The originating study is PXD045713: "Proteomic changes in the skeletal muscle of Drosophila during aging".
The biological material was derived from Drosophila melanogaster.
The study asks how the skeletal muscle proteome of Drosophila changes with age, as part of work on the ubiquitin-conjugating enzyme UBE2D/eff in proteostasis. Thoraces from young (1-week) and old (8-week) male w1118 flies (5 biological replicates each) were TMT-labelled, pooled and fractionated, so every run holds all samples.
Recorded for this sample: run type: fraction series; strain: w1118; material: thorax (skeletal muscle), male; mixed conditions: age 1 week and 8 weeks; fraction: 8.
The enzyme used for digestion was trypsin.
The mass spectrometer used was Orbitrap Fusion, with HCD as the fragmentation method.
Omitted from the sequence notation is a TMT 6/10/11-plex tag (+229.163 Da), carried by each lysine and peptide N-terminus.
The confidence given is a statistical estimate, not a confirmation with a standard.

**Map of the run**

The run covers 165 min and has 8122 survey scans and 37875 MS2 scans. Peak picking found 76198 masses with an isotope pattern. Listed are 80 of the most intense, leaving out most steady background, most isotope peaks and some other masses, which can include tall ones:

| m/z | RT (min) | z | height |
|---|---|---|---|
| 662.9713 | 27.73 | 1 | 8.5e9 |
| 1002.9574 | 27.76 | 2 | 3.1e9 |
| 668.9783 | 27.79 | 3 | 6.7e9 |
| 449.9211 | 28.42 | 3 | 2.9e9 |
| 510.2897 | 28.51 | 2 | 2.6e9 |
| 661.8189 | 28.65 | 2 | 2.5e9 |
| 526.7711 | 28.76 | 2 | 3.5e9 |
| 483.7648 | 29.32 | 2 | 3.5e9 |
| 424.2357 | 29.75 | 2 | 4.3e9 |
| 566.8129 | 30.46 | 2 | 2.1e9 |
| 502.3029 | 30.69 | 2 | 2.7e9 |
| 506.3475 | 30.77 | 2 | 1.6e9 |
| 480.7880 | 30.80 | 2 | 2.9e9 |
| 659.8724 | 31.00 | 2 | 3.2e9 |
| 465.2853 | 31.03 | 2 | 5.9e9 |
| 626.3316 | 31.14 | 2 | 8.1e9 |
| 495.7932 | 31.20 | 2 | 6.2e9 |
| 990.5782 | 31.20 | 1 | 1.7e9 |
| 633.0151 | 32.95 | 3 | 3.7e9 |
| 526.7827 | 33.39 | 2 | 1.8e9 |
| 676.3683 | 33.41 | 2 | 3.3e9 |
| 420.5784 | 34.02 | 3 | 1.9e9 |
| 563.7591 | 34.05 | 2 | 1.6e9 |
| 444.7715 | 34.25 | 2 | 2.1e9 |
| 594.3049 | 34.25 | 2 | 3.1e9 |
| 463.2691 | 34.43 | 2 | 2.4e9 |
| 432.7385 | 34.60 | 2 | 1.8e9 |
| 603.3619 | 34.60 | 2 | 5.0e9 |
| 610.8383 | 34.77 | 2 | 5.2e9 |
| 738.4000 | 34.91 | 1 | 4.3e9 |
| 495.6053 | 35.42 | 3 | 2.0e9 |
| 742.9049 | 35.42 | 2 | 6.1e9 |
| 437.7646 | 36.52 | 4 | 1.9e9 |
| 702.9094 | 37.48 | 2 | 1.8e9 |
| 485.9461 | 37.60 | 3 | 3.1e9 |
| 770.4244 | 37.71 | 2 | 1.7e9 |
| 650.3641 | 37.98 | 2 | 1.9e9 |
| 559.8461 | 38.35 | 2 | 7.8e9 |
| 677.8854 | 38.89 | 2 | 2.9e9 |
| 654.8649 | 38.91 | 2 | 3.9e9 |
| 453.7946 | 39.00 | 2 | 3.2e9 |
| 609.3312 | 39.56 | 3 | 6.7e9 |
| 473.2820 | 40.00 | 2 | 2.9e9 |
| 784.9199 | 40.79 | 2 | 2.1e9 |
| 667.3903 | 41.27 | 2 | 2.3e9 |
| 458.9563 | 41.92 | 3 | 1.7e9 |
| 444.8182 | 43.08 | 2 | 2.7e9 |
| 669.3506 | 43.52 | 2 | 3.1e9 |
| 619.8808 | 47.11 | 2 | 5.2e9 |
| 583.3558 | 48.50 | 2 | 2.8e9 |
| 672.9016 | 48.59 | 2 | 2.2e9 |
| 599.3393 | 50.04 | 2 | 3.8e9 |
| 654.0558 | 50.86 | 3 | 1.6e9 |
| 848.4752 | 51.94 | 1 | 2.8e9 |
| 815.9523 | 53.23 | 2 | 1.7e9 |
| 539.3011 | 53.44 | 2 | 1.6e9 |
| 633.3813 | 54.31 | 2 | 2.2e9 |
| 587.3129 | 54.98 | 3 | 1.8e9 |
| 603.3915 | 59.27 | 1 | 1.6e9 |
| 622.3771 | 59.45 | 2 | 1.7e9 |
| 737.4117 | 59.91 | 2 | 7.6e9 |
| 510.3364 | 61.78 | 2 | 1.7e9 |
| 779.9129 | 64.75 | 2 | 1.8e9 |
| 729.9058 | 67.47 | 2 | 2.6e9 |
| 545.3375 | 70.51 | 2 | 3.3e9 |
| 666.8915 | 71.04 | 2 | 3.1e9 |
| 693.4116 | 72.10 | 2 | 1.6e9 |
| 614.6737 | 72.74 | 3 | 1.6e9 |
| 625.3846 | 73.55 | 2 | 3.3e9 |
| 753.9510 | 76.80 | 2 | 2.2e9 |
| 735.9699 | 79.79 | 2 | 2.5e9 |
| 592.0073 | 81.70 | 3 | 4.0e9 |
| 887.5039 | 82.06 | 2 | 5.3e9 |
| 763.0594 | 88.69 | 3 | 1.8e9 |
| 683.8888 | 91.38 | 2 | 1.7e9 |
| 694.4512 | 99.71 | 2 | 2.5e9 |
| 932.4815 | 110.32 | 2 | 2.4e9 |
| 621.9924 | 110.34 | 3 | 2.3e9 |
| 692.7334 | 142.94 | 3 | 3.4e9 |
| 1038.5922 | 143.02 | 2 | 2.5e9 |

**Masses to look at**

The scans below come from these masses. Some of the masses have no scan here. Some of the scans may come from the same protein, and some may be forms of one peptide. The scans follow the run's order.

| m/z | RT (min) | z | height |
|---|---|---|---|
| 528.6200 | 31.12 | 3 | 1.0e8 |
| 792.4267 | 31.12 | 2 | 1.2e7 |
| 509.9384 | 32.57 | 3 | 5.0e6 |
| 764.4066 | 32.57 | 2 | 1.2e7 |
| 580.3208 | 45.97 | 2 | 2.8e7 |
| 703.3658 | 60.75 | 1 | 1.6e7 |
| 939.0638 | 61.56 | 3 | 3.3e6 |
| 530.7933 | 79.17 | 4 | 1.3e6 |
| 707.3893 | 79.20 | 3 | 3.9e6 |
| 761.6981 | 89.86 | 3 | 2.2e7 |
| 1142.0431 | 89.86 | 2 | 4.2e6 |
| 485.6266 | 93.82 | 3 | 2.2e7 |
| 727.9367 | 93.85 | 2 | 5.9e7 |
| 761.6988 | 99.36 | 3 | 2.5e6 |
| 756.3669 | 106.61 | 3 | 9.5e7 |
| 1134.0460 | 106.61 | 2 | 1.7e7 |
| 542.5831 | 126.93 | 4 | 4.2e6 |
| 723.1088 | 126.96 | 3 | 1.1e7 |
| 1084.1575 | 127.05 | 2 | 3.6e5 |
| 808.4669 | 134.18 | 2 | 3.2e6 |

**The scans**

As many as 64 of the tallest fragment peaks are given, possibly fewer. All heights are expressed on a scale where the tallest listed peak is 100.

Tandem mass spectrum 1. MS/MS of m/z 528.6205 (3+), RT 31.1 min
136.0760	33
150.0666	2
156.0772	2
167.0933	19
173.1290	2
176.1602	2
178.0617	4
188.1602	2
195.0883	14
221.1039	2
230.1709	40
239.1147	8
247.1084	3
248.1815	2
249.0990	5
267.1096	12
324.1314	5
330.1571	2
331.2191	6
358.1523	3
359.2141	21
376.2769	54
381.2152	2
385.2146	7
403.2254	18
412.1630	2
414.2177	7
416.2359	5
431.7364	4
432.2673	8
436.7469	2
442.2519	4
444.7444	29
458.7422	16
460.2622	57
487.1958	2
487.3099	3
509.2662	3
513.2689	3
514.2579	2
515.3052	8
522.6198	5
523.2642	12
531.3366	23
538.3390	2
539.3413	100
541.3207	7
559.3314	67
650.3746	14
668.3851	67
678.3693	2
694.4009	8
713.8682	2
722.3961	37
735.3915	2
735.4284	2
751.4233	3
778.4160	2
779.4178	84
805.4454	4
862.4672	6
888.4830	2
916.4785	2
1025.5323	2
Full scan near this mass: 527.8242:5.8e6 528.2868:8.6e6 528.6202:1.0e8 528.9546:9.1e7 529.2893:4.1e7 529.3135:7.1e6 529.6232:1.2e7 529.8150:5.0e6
Fragment annotation: 376.2769 -> y1 +K, 539.3413 -> y2 +Y, 668.3851 -> y3 +E, 805.4454 -> y4 +H, 403.2254 -> y4^2, 862.4672 -> y5 +G, 431.7364 -> y5^2, 1025.5323 -> y6 +Y, 513.2689 -> y6^2, 359.2141 -> b1 +E, 460.2622 -> b2 +T, 559.3314 -> b3 +V, 722.3961 -> b4 +Y, 779.4178 -> b5 +G, 916.4785 -> b6 +H, 458.7422 -> b6^2, 523.2642 -> b7^2 +E, 650.3746 -> y3-H2O, 442.2519 -> b2-H2O, 541.3207 -> b3-H2O, 514.2579 -> b7-H2O^2, 331.2191 -> a1, 432.2673 -> a2, 531.3366 -> a3, 694.4009 -> a4, 751.4233 -> a5, 888.4830 -> a6, 522.6198 -> precursor-H2O^3, 167.0933 -> int(GH-CO), 195.0883 -> int(GH), 239.1147 -> int(HE-CO), 249.0990 -> int(HE-H2O), 267.1096 -> int(HE), 324.1314 -> int(GHE), 358.1523 -> int(YGH), 487.1958 -> int(YGHE), 136.0760 -> imm(Y), 230.1709 -> tag ion
Proposed sequence: ETVYGHEYK
Est. probability: 0.99
From: Uncharacterized protein, isoform E (Dmel\CG12814, A0A0B4KFK4)

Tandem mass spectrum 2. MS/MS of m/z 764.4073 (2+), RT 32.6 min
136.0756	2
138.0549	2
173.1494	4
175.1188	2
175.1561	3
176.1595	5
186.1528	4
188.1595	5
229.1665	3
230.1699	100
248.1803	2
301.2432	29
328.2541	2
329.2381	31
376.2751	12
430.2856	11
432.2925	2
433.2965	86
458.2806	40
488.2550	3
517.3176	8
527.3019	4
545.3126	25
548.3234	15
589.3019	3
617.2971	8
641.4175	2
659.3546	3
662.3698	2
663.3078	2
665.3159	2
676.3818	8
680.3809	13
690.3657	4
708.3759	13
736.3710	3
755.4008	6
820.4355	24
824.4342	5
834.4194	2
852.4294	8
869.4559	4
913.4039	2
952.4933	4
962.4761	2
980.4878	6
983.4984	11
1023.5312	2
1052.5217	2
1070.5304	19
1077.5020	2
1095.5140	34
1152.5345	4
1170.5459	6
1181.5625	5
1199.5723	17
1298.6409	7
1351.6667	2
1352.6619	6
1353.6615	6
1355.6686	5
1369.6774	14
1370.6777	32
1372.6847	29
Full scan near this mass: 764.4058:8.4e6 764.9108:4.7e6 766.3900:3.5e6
Fragment annotation: 376.2751 -> y1 +K, 433.2965 -> y2 +G, 548.3234 -> y3 +D, 676.3818 -> y4 +Q, 820.4355 -> y6 +GS, 983.4984 -> y7 +Y, 1070.5304 -> y8 +S, 1199.5723 -> y9 +E, 329.2381 -> b1 +V, 458.2806 -> b2 +E, 545.3126 -> b3 +S, 708.3759 -> b4 +Y, 852.4294 -> b6 +GS, 980.4878 -> b7 +Q, 1095.5140 -> b8 +D, 1152.5345 -> b9 +G, 659.3546 -> y4-NH3, 1052.5217 -> y8-H2O, 1181.5625 -> y9-H2O, 527.3019 -> b3-H2O, 690.3657 -> b4-H2O, 834.4194 -> b6-H2O, 962.4761 -> b7-H2O, 1077.5020 -> b8-H2O, 301.2432 -> a1, 430.2856 -> a2, 517.3176 -> a3, 680.3809 -> a4, 824.4342 -> a6, 952.4933 -> a7, 755.4008 -> precursor-H2O^2, 136.0756 -> imm(Y), 230.1699 -> tag ion
Proposed sequence: VESYGSQDGK
Est. probability: 0.99
From: Peptidyl-prolyl cis-trans isomerase (Q5U0U2)

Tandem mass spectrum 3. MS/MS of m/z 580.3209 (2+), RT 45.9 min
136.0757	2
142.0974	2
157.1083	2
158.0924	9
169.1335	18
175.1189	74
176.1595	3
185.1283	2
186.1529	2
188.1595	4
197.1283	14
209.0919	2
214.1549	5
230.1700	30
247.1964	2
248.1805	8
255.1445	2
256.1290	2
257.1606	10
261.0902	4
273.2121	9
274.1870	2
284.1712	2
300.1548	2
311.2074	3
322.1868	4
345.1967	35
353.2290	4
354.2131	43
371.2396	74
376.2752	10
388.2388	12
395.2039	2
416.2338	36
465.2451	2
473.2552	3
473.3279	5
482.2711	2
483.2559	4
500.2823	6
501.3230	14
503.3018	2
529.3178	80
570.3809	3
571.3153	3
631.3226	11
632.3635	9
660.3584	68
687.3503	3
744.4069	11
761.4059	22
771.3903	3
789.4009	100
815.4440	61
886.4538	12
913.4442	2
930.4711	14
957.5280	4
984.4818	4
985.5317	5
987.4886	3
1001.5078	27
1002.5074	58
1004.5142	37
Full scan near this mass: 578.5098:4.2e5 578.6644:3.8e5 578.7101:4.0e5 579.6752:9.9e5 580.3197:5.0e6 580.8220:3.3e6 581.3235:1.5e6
Fragment annotation: 175.1189 -> y1 +R, 274.1870 -> y2 +V, 371.2396 -> y3 +P, 500.2823 -> y4 +E, 631.3226 -> y5 +M, 744.4069 -> y6 +L, 815.4440 -> y7 +A, 345.1967 -> b1 +D, 416.2338 -> b2 +A, 529.3178 -> b3 +L, 660.3584 -> b4 +M, 789.4009 -> b5 +E, 886.4538 -> b6 +P, 157.1083 -> y1-H2O, 158.0924 -> y1-NH3, 257.1606 -> y2-NH3, 353.2290 -> y3-H2O, 354.2131 -> y3-NH3, 482.2711 -> y4-H2O, 483.2559 -> y4-NH3, 771.3903 -> b5-H2O, 388.2388 -> a2, 501.3230 -> a3, 632.3635 -> a4, 761.4059 -> a5, 571.3153 -> precursor-H2O^2, 169.1335 -> int(PV-CO), 185.1283 -> int(AL), 197.1283 -> int(PV), 261.0902 -> int(ME), 230.1700 -> tag ion
Proposed sequence: DALMEPVR
Est. probability: 0.99
From: vesicle-fusing ATPase (Vps4, Q9Y162)

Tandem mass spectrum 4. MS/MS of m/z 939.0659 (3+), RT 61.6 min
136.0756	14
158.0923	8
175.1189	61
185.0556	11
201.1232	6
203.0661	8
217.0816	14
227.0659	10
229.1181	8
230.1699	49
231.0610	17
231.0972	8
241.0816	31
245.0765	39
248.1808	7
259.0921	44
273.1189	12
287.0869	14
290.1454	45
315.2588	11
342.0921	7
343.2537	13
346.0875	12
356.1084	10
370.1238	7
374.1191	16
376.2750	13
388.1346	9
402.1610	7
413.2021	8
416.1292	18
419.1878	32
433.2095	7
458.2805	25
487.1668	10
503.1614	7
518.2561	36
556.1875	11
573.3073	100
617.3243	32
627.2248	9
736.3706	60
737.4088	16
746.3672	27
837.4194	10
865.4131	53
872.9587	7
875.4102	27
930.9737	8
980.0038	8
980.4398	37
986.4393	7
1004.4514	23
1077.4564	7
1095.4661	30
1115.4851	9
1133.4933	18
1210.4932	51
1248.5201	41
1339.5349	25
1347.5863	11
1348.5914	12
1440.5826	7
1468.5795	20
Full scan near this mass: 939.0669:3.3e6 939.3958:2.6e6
Fragment annotation: 175.1189 -> y1 +R, 290.1454 -> y2 +D, 419.1878 -> y3 +E, 518.2561 -> y4 +V, 617.3243 -> y5 +V, 746.3672 -> y6 +E, 875.4102 -> y7 +E, 1004.4514 -> y8 +E, 1133.4933 -> y9 +E, 1248.5201 -> y10 +D, 1347.5863 -> y11 +V, 343.2537 -> b1 +I, 458.2805 -> b2 +D, 573.3073 -> b3 +D, 736.3706 -> b4 +Y, 865.4131 -> b5 +E, 980.4398 -> b6 +D, 1095.4661 -> b7 +D, 1210.4932 -> b8 +D, 1339.5349 -> b9 +E, 1468.5795 -> b10 +E, 158.0923 -> y1-NH3, 273.1189 -> y2-NH3, 402.1610 -> y3-NH3, 986.4393 -> y8-H2O, 1115.4851 -> y9-H2O, 1077.4564 -> b7-H2O, 315.2588 -> a1, 837.4194 -> a5, 1440.5826 -> a10, 201.1232 -> int(EV-CO), 203.0661 -> int(DD-CO), 217.0816 -> int(ED-CO), 227.0659 -> int(ED-H2O), 229.1181 -> int(EV), 231.0610 -> int(DD), 231.0972 -> int(EE-CO), 241.0816 -> int(EE-H2O), 245.0765 -> int(ED), 259.0921 -> int(EE), 346.0875 -> int(DDD), 356.1084 -> int(DEE-H2O), 370.1238 -> int(EEE-H2O), 374.1191 -> int(DEE), 388.1346 -> int(EEE), 503.1614 -> int(DEEE), 136.0756 -> imm(Y), 230.1699 -> tag ion, 1348.5914 -> y11 13C
Proposed sequence: IDDYEDDDEEVDEEEEVVEDR
Est. probability: 0.90
From: Ran-binding proteins 9/10 homolog (RanBPM, Q4Z8K6)

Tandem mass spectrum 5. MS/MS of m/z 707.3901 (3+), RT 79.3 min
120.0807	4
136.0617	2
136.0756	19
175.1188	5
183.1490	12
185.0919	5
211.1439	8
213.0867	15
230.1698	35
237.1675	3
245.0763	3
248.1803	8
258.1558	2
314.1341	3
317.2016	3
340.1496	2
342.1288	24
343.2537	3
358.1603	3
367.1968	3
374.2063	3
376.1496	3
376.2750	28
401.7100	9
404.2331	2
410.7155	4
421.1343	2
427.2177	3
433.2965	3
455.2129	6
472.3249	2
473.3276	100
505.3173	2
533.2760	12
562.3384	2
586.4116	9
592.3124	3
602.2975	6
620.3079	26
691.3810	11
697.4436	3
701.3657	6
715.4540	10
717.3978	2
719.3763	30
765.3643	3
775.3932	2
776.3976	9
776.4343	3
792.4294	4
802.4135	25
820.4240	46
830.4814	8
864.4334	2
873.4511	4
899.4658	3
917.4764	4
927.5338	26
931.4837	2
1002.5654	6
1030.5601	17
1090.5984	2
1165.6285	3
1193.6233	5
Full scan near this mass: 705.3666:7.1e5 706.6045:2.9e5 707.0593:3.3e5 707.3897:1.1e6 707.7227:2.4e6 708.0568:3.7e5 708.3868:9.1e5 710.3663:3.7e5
Fragment annotation: 376.2750 -> y1 +K, 473.3276 -> y2 +P, 237.1675 -> y2^2, 586.4116 -> y3 +L, 715.4540 -> y4 +E, 830.4814 -> y5 +D, 927.5338 -> y6 +P, 1090.5984 -> y7 +Y, 317.2016 -> b1 +S, 404.2331 -> b2 +S, 533.2760 -> b3 +E, 620.3079 -> b4 +S, 719.3763 -> b5 +V, 820.4240 -> b6 +T, 917.4764 -> b7 +P, 1030.5601 -> b8 +I, 1193.6233 -> b9 +Y, 697.4436 -> y4-H2O, 602.2975 -> b4-H2O, 701.3657 -> b5-H2O, 802.4135 -> b6-H2O, 899.4658 -> b7-H2O, 592.3124 -> a4, 691.3810 -> a5, 792.4294 -> a6, 1002.5654 -> a8, 1165.6285 -> a9, 183.1490 -> int(PI-CO), 185.0919 -> int(PD-CO), 211.1439 -> int(PI), 213.0867 -> int(PD), 245.0763 -> int(DE), 340.1496 -> int(DEL-H2O), 342.1288 -> int(PDE), 358.1603 -> int(DEL), 374.2063 -> int(PIY), 376.1496 -> int(YPD), 455.2129 -> int(PDEL), 136.0756 -> imm(Y), 230.1698 -> tag ion
Proposed sequence: SSESVTPIYPDELPK
Est. probability: 0.99
From: Dimethyladenosine transferase 2, mitochondrial (mtTFB2, Q9VH38)

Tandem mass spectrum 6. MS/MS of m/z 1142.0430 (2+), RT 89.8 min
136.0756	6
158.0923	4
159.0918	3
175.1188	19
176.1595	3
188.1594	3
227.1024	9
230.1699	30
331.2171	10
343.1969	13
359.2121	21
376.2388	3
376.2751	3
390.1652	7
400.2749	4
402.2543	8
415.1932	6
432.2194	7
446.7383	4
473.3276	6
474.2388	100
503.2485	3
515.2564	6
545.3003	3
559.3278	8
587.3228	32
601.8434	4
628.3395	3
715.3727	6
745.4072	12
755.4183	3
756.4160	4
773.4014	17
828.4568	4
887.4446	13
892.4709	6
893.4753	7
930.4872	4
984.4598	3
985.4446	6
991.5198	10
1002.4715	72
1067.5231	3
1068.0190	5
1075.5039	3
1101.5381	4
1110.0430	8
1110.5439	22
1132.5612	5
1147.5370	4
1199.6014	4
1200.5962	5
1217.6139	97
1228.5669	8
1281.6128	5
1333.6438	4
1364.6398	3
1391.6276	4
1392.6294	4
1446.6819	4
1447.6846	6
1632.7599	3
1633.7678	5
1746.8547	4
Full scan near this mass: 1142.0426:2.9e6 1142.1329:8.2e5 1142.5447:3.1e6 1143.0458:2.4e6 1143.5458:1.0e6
Fragment annotation: 175.1188 -> y1 +R, 432.2194 -> y3 +QE, 1281.6128 -> y10, 359.2121 -> b1 +E, 474.2388 -> b2 +D, 587.3228 -> b3 +L, 773.4014 -> b4 +W, 887.4446 -> b5 +N, 1002.4715 -> b6 +D, 1228.5669 -> b8 +PE, 1391.6276 -> b9 +Y, 158.0923 -> y1-NH3, 415.1932 -> y3-NH3, 515.2564 -> y4-CH4SO, 628.3395 -> y5-CH4SO, 715.3727 -> y6-CH4SO, 828.4568 -> y7-CH4SO, 991.5198 -> y8-CH4SO, 1217.6139 -> y10-CH4SO, 1446.6819 -> y12-CH4SO, 1632.7599 -> y13-CH4SO, 984.4598 -> b6-H2O, 985.4446 -> b6-NH3, 331.2171 -> a1, 559.3278 -> a3, 745.4072 -> a4, 1110.0430 -> precursor-CH4SO^2, 227.1024 -> int(PE), 390.1652 -> int(PEY), 503.2485 -> int(PEYL), 136.0756 -> imm(Y), 159.0918 -> imm(W), 230.1699 -> tag ion, 1110.5439 -> precursor-CH4SO^2 13C, 1392.6294 -> b9 13C, 1447.6846 -> y12-CH4SO 13C, 1633.7678 -> y13-CH4SO 13C
Proposed sequence: EDLWNDPEYLSLM(+15.99)QER
Est. probability: 0.99
From: Protein NipSnap (Nipsnap, Q9VXK0)

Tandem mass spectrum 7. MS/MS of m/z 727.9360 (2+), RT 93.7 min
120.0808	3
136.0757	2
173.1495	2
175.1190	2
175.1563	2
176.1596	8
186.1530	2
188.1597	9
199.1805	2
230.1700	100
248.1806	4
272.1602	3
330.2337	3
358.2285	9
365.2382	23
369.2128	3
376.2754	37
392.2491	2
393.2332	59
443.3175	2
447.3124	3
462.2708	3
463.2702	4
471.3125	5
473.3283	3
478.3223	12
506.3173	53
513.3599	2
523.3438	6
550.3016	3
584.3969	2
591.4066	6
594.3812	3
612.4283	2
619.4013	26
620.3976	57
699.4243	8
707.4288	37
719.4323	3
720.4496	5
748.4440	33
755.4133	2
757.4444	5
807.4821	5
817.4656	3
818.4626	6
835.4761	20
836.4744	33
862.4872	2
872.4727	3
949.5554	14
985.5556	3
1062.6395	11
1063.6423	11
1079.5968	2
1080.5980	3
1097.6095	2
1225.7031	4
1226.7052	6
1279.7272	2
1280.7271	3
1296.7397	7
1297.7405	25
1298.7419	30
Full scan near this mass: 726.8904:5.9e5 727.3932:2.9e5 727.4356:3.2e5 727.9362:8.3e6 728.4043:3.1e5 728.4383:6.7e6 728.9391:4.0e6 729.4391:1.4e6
Fragment annotation: 376.2754 -> y1 +K, 523.3438 -> y2 +F, 620.3976 -> y3 +P, 707.4288 -> y4 +S, 836.4744 -> y5 +E, 949.5554 -> y6 +I, 1062.6395 -> y7 +L, 393.2332 -> b1 +Y, 506.3173 -> b2 +L, 619.4013 -> b3 +I, 748.4440 -> b4 +E, 835.4761 -> b5 +S, 1079.5968 -> b7 +PF, 818.4626 -> y5-H2O, 817.4656 -> b5-H2O, 365.2382 -> a1, 478.3223 -> a2, 591.4066 -> a3, 720.4496 -> a4, 807.4821 -> a5, 120.0808 -> imm(F), 136.0757 -> imm(Y), 230.1700 -> tag ion, 1063.6423 -> y7 13C
Proposed sequence: YLIESPFK
Est. probability: 0.99
From: Carboxylic ester hydrolase (GH05741, Q9Y141)

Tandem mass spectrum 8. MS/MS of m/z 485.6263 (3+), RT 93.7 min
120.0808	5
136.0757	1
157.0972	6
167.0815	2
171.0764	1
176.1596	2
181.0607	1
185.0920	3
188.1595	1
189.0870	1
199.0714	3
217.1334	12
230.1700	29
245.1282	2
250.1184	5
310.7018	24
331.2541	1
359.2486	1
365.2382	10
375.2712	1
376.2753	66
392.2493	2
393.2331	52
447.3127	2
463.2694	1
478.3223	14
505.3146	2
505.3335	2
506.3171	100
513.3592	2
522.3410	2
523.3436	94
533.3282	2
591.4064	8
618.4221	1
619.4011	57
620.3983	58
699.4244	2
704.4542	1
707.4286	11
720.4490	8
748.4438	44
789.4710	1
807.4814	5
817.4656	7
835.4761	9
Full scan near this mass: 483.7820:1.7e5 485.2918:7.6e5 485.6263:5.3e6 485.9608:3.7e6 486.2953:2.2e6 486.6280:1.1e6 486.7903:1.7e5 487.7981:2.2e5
The same neutral mass as scan 7, at another charge and at about the same time. Shared peaks include that scan's b2, b3, b4, b5, y1, y2, y3 and y4.
Fragment annotation: 376.2753 -> y1 +K, 523.3436 -> y2 +F, 620.3983 -> y3 +P, 310.7018 -> y3^2, 707.4286 -> y4 +S, 393.2331 -> b1 +Y, 506.3171 -> b2 +L, 619.4011 -> b3 +I, 748.4438 -> b4 +E, 835.4761 -> b5 +S, 359.2486 -> y1-NH3, 505.3335 -> y2-H2O, 817.4656 -> b5-H2O, 365.2382 -> a1, 478.3223 -> a2, 591.4064 -> a3, 720.4490 -> a4, 807.4814 -> a5, 157.0972 -> int(SP-CO), 167.0815 -> int(SP-H2O), 185.0920 -> int(SP), 217.1334 -> int(PF-CO), 245.1282 -> int(PF), 120.0808 -> imm(F), 136.0757 -> imm(Y), 230.1700 -> tag ion
Proposed sequence: YLIESPFK
Est. probability: 0.99
From: Carboxylic ester hydrolase (GH05741, Q9Y141)

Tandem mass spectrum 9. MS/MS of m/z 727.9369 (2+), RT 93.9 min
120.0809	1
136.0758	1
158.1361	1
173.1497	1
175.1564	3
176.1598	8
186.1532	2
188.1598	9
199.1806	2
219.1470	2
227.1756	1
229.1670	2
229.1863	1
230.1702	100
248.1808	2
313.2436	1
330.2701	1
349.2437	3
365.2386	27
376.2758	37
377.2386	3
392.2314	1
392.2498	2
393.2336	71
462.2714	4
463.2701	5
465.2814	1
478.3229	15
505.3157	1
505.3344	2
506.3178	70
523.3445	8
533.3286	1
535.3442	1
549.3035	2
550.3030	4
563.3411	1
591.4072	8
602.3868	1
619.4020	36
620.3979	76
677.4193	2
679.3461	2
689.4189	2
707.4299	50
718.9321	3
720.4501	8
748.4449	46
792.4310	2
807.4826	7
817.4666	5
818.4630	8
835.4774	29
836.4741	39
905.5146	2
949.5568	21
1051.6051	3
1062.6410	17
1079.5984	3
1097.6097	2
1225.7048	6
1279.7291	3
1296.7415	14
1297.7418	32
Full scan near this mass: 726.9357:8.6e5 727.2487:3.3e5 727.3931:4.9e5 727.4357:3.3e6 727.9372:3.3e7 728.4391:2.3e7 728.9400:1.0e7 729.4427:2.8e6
Same precursor as scan 7 and at about the same time. Shared peaks include scan 7's b7, y1, y2, y3, y4, y5, y6 and y7.
Fragment annotation: 376.2758 -> y1 +K, 523.3445 -> y2 +F, 620.3979 -> y3 +P, 707.4299 -> y4 +S, 836.4741 -> y5 +E, 949.5568 -> y6 +I, 1062.6410 -> y7 +L, 393.2336 -> b1 +Y, 506.3178 -> b2 +L, 619.4020 -> b3 +I, 748.4449 -> b4 +E, 835.4774 -> b5 +S, 1079.5984 -> b7 +PF, 505.3344 -> y2-H2O, 602.3868 -> y3-H2O, 689.4189 -> y4-H2O, 818.4630 -> y5-H2O, 817.4666 -> b5-H2O, 365.2386 -> a1, 478.3229 -> a2, 591.4072 -> a3, 720.4501 -> a4, 807.4826 -> a5, 1051.6051 -> a7, 718.9321 -> precursor-H2O^2, 199.1806 -> int(LI-CO), 227.1756 -> int(LI), 120.0809 -> imm(F), 136.0758 -> imm(Y), 230.1702 -> tag ion
Proposed sequence: YLIESPFK
Est. probability: 0.99
From: Carboxylic ester hydrolase (GH05741, Q9Y141)

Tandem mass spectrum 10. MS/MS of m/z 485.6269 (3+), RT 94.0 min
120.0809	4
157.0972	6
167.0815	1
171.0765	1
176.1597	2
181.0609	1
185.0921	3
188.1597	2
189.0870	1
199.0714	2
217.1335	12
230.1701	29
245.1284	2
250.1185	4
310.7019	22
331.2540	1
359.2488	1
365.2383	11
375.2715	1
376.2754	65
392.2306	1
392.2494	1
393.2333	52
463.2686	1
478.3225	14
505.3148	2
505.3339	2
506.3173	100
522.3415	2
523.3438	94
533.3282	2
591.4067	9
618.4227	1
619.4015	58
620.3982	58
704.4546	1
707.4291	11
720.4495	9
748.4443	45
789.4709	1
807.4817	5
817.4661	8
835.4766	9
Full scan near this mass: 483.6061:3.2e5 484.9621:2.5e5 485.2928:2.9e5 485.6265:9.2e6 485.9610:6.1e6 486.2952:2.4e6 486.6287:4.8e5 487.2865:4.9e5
The same neutral mass as scan 9, at another charge and at about the same time. Shared peaks include that scan's b2, b3, b4, b5, y1, y2, y3 and y4.
Fragment annotation: 376.2754 -> y1 +K, 523.3438 -> y2 +F, 620.3982 -> y3 +P, 310.7019 -> y3^2, 707.4291 -> y4 +S, 393.2333 -> b1 +Y, 506.3173 -> b2 +L, 619.4015 -> b3 +I, 748.4443 -> b4 +E, 835.4766 -> b5 +S, 359.2488 -> y1-NH3, 505.3339 -> y2-H2O, 817.4661 -> b5-H2O, 365.2383 -> a1, 478.3225 -> a2, 591.4067 -> a3, 720.4495 -> a4, 807.4817 -> a5, 157.0972 -> int(SP-CO), 167.0815 -> int(SP-H2O), 185.0921 -> int(SP), 217.1335 -> int(PF-CO), 245.1284 -> int(PF), 120.0809 -> imm(F), 230.1701 -> tag ion
Proposed sequence: YLIESPFK
Est. probability: 0.99
From: Carboxylic ester hydrolase (GH05741, Q9Y141)

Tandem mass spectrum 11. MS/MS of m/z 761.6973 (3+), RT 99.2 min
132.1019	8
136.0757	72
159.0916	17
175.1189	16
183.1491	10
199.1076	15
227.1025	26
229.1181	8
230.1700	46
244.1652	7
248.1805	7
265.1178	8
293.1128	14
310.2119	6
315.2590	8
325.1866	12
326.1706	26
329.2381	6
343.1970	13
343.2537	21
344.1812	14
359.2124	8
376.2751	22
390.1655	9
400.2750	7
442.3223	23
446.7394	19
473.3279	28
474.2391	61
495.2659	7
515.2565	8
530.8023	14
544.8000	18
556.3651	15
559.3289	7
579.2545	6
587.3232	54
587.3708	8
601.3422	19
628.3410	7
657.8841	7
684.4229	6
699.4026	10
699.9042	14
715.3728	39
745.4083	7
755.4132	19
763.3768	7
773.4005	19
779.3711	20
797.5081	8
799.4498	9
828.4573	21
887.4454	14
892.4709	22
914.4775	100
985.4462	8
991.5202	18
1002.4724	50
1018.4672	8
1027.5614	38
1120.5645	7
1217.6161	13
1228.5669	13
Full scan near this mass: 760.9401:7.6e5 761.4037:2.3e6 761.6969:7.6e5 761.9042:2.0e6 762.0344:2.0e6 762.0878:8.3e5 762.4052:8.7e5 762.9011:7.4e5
Same neutral mass as scan 6, in a different charge state, but 9 min later. The peaks in common include that scan's b1, b2, b3, b4, b5, b6, b8 and y1.
Fragment annotation: 175.1189 -> y1 +R, 579.2545 -> y4 +M(+15.99)QE, 779.3711 -> y6 +SL, 359.2124 -> b1 +E, 474.2391 -> b2 +D, 587.3232 -> b3 +L, 773.4005 -> b4 +W, 887.4454 -> b5 +N, 1002.4724 -> b6 +D, 1228.5669 -> b8 +PE, 515.2565 -> y4-CH4SO, 628.3410 -> y5-CH4SO, 715.3728 -> y6-CH4SO, 828.4573 -> y7-CH4SO, 991.5202 -> y8-CH4SO, 1120.5645 -> y9-CH4SO, 1217.6161 -> y10-CH4SO, 985.4462 -> b6-NH3, 559.3289 -> a3, 745.4083 -> a4, 390.1655 -> int(PEY), 136.0757 -> imm(Y), 159.0916 -> imm(W), 230.1700 -> tag ion
Proposed sequence: EDLWNDPEYLSLM(+15.99)QER
Est. probability: 0.99
From: Protein NipSnap (Nipsnap, Q9VXK0)

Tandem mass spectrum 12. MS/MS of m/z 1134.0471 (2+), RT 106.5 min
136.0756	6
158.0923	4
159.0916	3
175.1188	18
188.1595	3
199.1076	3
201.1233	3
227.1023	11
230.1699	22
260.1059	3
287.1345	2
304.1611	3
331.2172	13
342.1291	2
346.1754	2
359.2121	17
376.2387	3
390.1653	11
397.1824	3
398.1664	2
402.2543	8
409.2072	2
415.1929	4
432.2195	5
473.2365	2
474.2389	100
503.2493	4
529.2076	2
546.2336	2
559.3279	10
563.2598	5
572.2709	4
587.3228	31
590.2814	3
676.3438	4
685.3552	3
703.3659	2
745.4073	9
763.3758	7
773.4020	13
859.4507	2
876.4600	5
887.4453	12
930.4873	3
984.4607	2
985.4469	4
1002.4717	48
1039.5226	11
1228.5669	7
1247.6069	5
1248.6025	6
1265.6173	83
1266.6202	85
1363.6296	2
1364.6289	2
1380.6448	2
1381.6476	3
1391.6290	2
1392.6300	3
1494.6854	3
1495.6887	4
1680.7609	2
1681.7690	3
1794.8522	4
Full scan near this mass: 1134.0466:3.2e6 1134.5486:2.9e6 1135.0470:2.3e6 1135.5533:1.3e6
Compared with scan 11, this peptide measures about 15.99 Da lighter. Recurring here: scan 11's b1, b2, b3, b4, b5, b6, b8 and y1. Shifted by that mass: that scan's y4 to 563.2598, y6 to 763.3758.
Fragment annotation: 175.1188 -> y1 +R, 304.1611 -> y2 +E, 432.2195 -> y3 +Q, 563.2598 -> y4 +M, 676.3438 -> y5 +L, 763.3758 -> y6 +S, 876.4600 -> y7 +L, 1039.5226 -> y8 +Y, 1265.6173 -> y10 +PE, 1380.6448 -> y11 +D, 1494.6854 -> y12 +N, 1680.7609 -> y13 +W, 359.2121 -> b1 +E, 474.2389 -> b2 +D, 587.3228 -> b3 +L, 773.4020 -> b4 +W, 887.4453 -> b5 +N, 1002.4717 -> b6 +D, 1228.5669 -> b8 +PE, 1391.6290 -> b9 +Y, 158.0923 -> y1-NH3, 287.1345 -> y2-NH3, 415.1929 -> y3-NH3, 546.2336 -> y4-NH3, 1247.6069 -> y10-H2O, 1248.6025 -> y10-NH3, 1363.6296 -> y11-NH3, 984.4607 -> b6-H2O, 985.4469 -> b6-NH3, 331.2172 -> a1, 559.3279 -> a3, 745.4073 -> a4, 859.4507 -> a5, 199.1076 -> int(PE-CO), 201.1233 -> int(LS), 227.1023 -> int(PE), 260.1059 -> int(MQ), 342.1291 -> int(DPE), 390.1653 -> int(PEY), 503.2493 -> int(PEYL), 590.2814 -> int(PEYLS), 703.3659 -> int(PEYLSL), 136.0756 -> imm(Y), 159.0916 -> imm(W), 230.1699 -> tag ion, 1266.6202 -> y10 13C, 1364.6289 -> y11-NH3 13C, 1381.6476 -> y11 13C, 1392.6300 -> b9 13C, 1495.6887 -> y12 13C, 1681.7690 -> y13 13C
Proposed sequence: EDLWNDPEYLSLMQER
Est. probability: 0.99
From: Protein NipSnap (Nipsnap, Q9VXK0)

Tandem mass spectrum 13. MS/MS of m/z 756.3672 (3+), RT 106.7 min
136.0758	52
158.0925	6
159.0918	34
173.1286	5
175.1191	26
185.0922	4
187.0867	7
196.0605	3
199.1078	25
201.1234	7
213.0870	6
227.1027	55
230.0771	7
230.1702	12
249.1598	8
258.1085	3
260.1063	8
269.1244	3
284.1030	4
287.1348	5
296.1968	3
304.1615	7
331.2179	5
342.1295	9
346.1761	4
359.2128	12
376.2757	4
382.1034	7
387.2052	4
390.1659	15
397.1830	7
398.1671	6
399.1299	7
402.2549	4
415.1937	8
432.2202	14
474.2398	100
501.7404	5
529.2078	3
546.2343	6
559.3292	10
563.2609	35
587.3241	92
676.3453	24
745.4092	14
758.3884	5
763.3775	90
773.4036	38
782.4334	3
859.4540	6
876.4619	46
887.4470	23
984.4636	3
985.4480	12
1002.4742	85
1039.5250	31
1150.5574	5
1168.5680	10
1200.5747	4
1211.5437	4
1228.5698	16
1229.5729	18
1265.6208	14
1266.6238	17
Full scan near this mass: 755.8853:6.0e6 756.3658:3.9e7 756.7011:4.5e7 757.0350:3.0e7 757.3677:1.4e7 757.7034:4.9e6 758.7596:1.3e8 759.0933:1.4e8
The same neutral mass as scan 12, in a different charge state and at about the same time. The peaks in common include that scan's y2, y3, y4, y5, y6, y7, y8 and y10.
Fragment annotation: 175.1191 -> y1 +R, 304.1615 -> y2 +E, 432.2202 -> y3 +Q, 563.2609 -> y4 +M, 676.3453 -> y5 +L, 763.3775 -> y6 +S, 876.4619 -> y7 +L, 1039.5250 -> y8 +Y, 1168.5680 -> y9 +E, 1265.6208 -> y10 +P, 359.2128 -> b1 +E, 474.2398 -> b2 +D, 587.3241 -> b3 +L, 773.4036 -> b4 +W, 887.4470 -> b5 +N, 1002.4742 -> b6 +D, 1228.5698 -> b8 +PE, 158.0925 -> y1-NH3, 287.1348 -> y2-NH3, 415.1937 -> y3-NH3, 546.2343 -> y4-NH3, 1150.5574 -> y9-H2O, 984.4636 -> b6-H2O, 985.4480 -> b6-NH3, 1211.5437 -> b8-NH3, 331.2179 -> a1, 559.3292 -> a3, 745.4092 -> a4, 859.4540 -> a5, 1200.5747 -> a8, 173.1286 -> int(LS-CO), 185.0922 -> int(DP-CO), 199.1078 -> int(PE-CO), 201.1234 -> int(LS), 213.0870 -> int(DP), 227.1027 -> int(PE), 230.0771 -> int(ND), 258.1085 -> int(QE), 260.1063 -> int(MQ), 342.1295 -> int(DPE), 390.1659 -> int(PEY), 136.0758 -> imm(Y), 159.0918 -> imm(W), 230.1702 -> tag ion, 1229.5729 -> b8 13C, 1266.6238 -> y10 13C
Proposed sequence: EDLWNDPEYLSLMQER
Est. probability: 0.99
From: Protein NipSnap (Nipsnap, Q9VXK0)

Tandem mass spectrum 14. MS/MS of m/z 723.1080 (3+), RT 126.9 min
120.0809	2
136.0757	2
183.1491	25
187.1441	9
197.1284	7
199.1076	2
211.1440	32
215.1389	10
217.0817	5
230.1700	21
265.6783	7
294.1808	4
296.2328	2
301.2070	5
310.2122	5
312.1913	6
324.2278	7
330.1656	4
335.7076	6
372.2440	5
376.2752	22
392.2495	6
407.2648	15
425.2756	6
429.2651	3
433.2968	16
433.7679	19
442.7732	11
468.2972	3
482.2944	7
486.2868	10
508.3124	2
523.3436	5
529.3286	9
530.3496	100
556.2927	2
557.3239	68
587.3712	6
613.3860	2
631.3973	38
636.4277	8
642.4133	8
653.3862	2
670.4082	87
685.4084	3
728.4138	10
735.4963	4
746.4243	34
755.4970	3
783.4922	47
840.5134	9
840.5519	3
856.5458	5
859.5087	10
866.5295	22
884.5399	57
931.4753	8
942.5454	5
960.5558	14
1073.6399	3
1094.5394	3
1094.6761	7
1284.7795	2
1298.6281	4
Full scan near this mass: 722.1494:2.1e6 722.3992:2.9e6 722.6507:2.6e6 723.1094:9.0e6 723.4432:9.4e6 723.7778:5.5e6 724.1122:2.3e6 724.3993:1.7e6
Fragment annotation: 376.2752 -> y1 +K, 433.2968 -> y2 +G, 530.3496 -> y3 +P, 265.6783 -> y3^2, 631.3973 -> y4 +T, 746.4243 -> y5 +D, 859.5087 -> y6 +L, 960.5558 -> y7 +T, 1073.6399 -> y8 +I, 301.2070 -> b1 +A, 372.2440 -> b2 +A, 429.2651 -> b3 +G, 486.2868 -> b4 +G, 557.3239 -> b5 +A, 670.4082 -> b6 +I, 783.4922 -> b7 +L, 884.5399 -> b8 +T, 1094.6761 -> b10 +PL, 613.3860 -> y4-H2O, 728.4138 -> y5-H2O, 942.5454 -> y7-H2O, 866.5295 -> b8-H2O, 529.3286 -> a5, 642.4133 -> a6, 755.4970 -> a7, 856.5458 -> a8, 183.1491 -> int(PL-CO), 187.1441 -> int(LT-CO), 197.1284 -> int(LT-H2O), 199.1076 -> int(TP), 211.1440 -> int(PL), 215.1389 -> int(LT), 217.0817 -> int(DT), 294.1808 -> int(LTP-H2O), 312.1913 -> int(LTP), 324.2278 -> int(PLI), 330.1656 -> int(TLD), 425.2756 -> int(ILTP), 653.3862 -> int(PLITLD), 230.1700 -> tag ion
Proposed sequence: AAGGAILTPLITLDTPGK
Est. probability: 0.99
From: LD36566p (CG1532, Q7K0S8)

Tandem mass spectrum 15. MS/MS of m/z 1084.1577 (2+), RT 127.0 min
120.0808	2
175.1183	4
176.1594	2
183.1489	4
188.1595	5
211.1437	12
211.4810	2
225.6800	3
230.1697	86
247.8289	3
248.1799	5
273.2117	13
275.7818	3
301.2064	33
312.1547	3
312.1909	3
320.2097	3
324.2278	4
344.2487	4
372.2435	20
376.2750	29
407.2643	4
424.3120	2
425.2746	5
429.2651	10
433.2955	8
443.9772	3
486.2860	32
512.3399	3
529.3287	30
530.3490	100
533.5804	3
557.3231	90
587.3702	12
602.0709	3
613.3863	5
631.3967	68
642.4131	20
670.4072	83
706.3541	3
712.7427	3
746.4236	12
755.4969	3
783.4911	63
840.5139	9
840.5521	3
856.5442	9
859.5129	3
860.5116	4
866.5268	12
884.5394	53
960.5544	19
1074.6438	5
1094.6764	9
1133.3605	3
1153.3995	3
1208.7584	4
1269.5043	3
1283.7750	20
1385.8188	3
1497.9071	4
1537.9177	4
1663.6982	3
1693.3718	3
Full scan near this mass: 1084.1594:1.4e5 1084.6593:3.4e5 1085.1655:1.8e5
Same neutral mass as scan 14, in a different charge state and at about the same time. The peaks in common include scan 14's b10, y1, y2, y3, y4, y5, y6 and y7.
Fragment annotation: 376.2750 -> y1 +K, 433.2955 -> y2 +G, 530.3490 -> y3 +P, 631.3967 -> y4 +T, 746.4236 -> y5 +D, 859.5129 -> y6 +L, 960.5544 -> y7 +T, 1283.7750 -> y10 +PLI, 1497.9071 -> y12 +LT, 301.2064 -> b1 +A, 372.2435 -> b2 +A, 429.2651 -> b3 +G, 486.2860 -> b4 +G, 557.3231 -> b5 +A, 670.4072 -> b6 +I, 783.4911 -> b7 +L, 884.5394 -> b8 +T, 1094.6764 -> b10 +PL, 512.3399 -> y3-H2O, 613.3863 -> y4-H2O, 866.5268 -> b8-H2O, 273.2117 -> a1, 344.2487 -> a2, 529.3287 -> a5, 642.4131 -> a6, 755.4969 -> a7, 856.5442 -> a8, 183.1489 -> int(PL-CO), 211.1437 -> int(PL), 312.1909 -> int(LTP), 324.2278 -> int(PLI), 425.2746 -> int(ILTP), 230.1697 -> tag ion
Proposed sequence: AAGGAILTPLITLDTPGK
Est. probability: 0.99
From: LD36566p (CG1532, Q7K0S8)

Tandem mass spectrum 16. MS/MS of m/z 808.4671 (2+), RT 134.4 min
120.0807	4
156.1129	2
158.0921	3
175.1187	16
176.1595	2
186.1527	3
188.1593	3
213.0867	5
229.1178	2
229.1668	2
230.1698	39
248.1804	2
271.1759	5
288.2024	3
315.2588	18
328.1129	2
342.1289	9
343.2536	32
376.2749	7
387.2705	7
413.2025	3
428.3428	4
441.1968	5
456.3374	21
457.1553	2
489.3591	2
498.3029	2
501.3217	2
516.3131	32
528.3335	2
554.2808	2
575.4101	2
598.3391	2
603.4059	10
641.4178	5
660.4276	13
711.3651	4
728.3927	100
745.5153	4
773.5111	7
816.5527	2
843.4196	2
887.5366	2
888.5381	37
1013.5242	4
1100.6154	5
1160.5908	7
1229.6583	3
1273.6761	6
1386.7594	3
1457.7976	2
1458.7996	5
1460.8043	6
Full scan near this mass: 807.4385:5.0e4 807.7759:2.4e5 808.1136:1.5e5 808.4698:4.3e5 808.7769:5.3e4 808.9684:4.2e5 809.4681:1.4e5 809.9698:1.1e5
Fragment annotation: 175.1187 -> y1 +R, 288.2024 -> y2 +L, 387.2705 -> y3 +V, 516.3131 -> y4 +E, 728.3927 -> y6 +PD, 843.4196 -> y7 +D, 1013.5242 -> y9 +GI, 1160.5908 -> y10 +F, 1273.6761 -> y11 +L, 343.2536 -> b1 +L, 456.3374 -> b2 +L, 603.4059 -> b3 +F, 660.4276 -> b4 +G, 773.5111 -> b5 +I, 888.5381 -> b6 +D, 1100.6154 -> b8 +PD, 1229.6583 -> b9 +E, 158.0921 -> y1-NH3, 271.1759 -> y2-NH3, 498.3029 -> y4-H2O, 711.3651 -> y6-NH3, 315.2588 -> a1, 428.3428 -> a2, 575.4101 -> a3, 745.5153 -> a5, 213.0867 -> int(DP), 229.1178 -> int(ID), 328.1129 -> int(DPD), 342.1289 -> int(PDE), 441.1968 -> int(IDPD), 457.1553 -> int(DPDE), 554.2808 -> int(PDEVL), 120.0807 -> imm(F), 230.1698 -> tag ion
Proposed sequence: LLFGIDPDEVLR
Est. probability: 0.99
From: Translation factor waclaw, mitochondrial (waw, Q9VRH6)

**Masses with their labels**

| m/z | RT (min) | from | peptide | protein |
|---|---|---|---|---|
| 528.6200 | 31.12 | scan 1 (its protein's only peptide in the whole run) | ETVYGHEYK | Uncharacterized protein, isoform E (A0A0B4KFK4) (rests on one peptide) |
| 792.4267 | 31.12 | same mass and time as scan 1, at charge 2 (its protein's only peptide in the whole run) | ETVYGHEYK | Uncharacterized protein, isoform E (A0A0B4KFK4) (rests on one peptide) |
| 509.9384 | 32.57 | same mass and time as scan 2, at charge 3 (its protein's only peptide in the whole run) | VESYGSQDGK | Peptidyl-prolyl cis-trans isomerase (Q5U0U2) (rests on one peptide) |
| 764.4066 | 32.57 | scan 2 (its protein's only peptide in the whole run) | VESYGSQDGK | Peptidyl-prolyl cis-trans isomerase (Q5U0U2) (rests on one peptide) |
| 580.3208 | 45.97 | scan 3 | DALMEPVR | Vps4 |
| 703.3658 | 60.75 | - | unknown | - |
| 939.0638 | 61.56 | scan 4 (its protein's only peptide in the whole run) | IDDYEDDDEEVDEEEEVVEDR | RanBPM (rests on one peptide) |
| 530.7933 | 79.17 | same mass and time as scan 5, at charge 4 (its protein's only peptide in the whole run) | SSESVTPIYPDELPK | mtTFB2 (rests on one peptide) |
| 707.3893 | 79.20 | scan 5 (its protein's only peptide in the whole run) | SSESVTPIYPDELPK | mtTFB2 (rests on one peptide) |
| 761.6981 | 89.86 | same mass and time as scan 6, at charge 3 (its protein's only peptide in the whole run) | EDLWNDPEYLSLM(+15.99)QER | Nipsnap (rests on one peptide) |
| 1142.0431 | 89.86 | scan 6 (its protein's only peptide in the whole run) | EDLWNDPEYLSLM(+15.99)QER | Nipsnap (rests on one peptide) |
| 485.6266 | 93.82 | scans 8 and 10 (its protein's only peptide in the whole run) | YLIESPFK | Carboxylic ester hydrolase (Q9Y141) (rests on one peptide) |
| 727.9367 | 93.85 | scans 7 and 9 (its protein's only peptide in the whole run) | YLIESPFK | Carboxylic ester hydrolase (Q9Y141) (rests on one peptide) |
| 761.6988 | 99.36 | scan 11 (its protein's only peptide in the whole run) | EDLWNDPEYLSLM(+15.99)QER | Nipsnap (rests on one peptide) |
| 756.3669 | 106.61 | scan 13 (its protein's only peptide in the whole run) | EDLWNDPEYLSLMQER | Nipsnap (rests on one peptide) |
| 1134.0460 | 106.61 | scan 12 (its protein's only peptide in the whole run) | EDLWNDPEYLSLMQER | Nipsnap (rests on one peptide) |
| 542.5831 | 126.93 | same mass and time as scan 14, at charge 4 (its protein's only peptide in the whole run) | AAGGAILTPLITLDTPGK | LD36566p (Q7K0S8) (rests on one peptide) |
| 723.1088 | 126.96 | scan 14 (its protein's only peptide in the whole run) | AAGGAILTPLITLDTPGK | LD36566p (Q7K0S8) (rests on one peptide) |
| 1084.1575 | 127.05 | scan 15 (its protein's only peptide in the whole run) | AAGGAILTPLITLDTPGK | LD36566p (Q7K0S8) (rests on one peptide) |
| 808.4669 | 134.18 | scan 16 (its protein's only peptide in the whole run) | LLFGIDPDEVLR | waw (rests on one peptide) |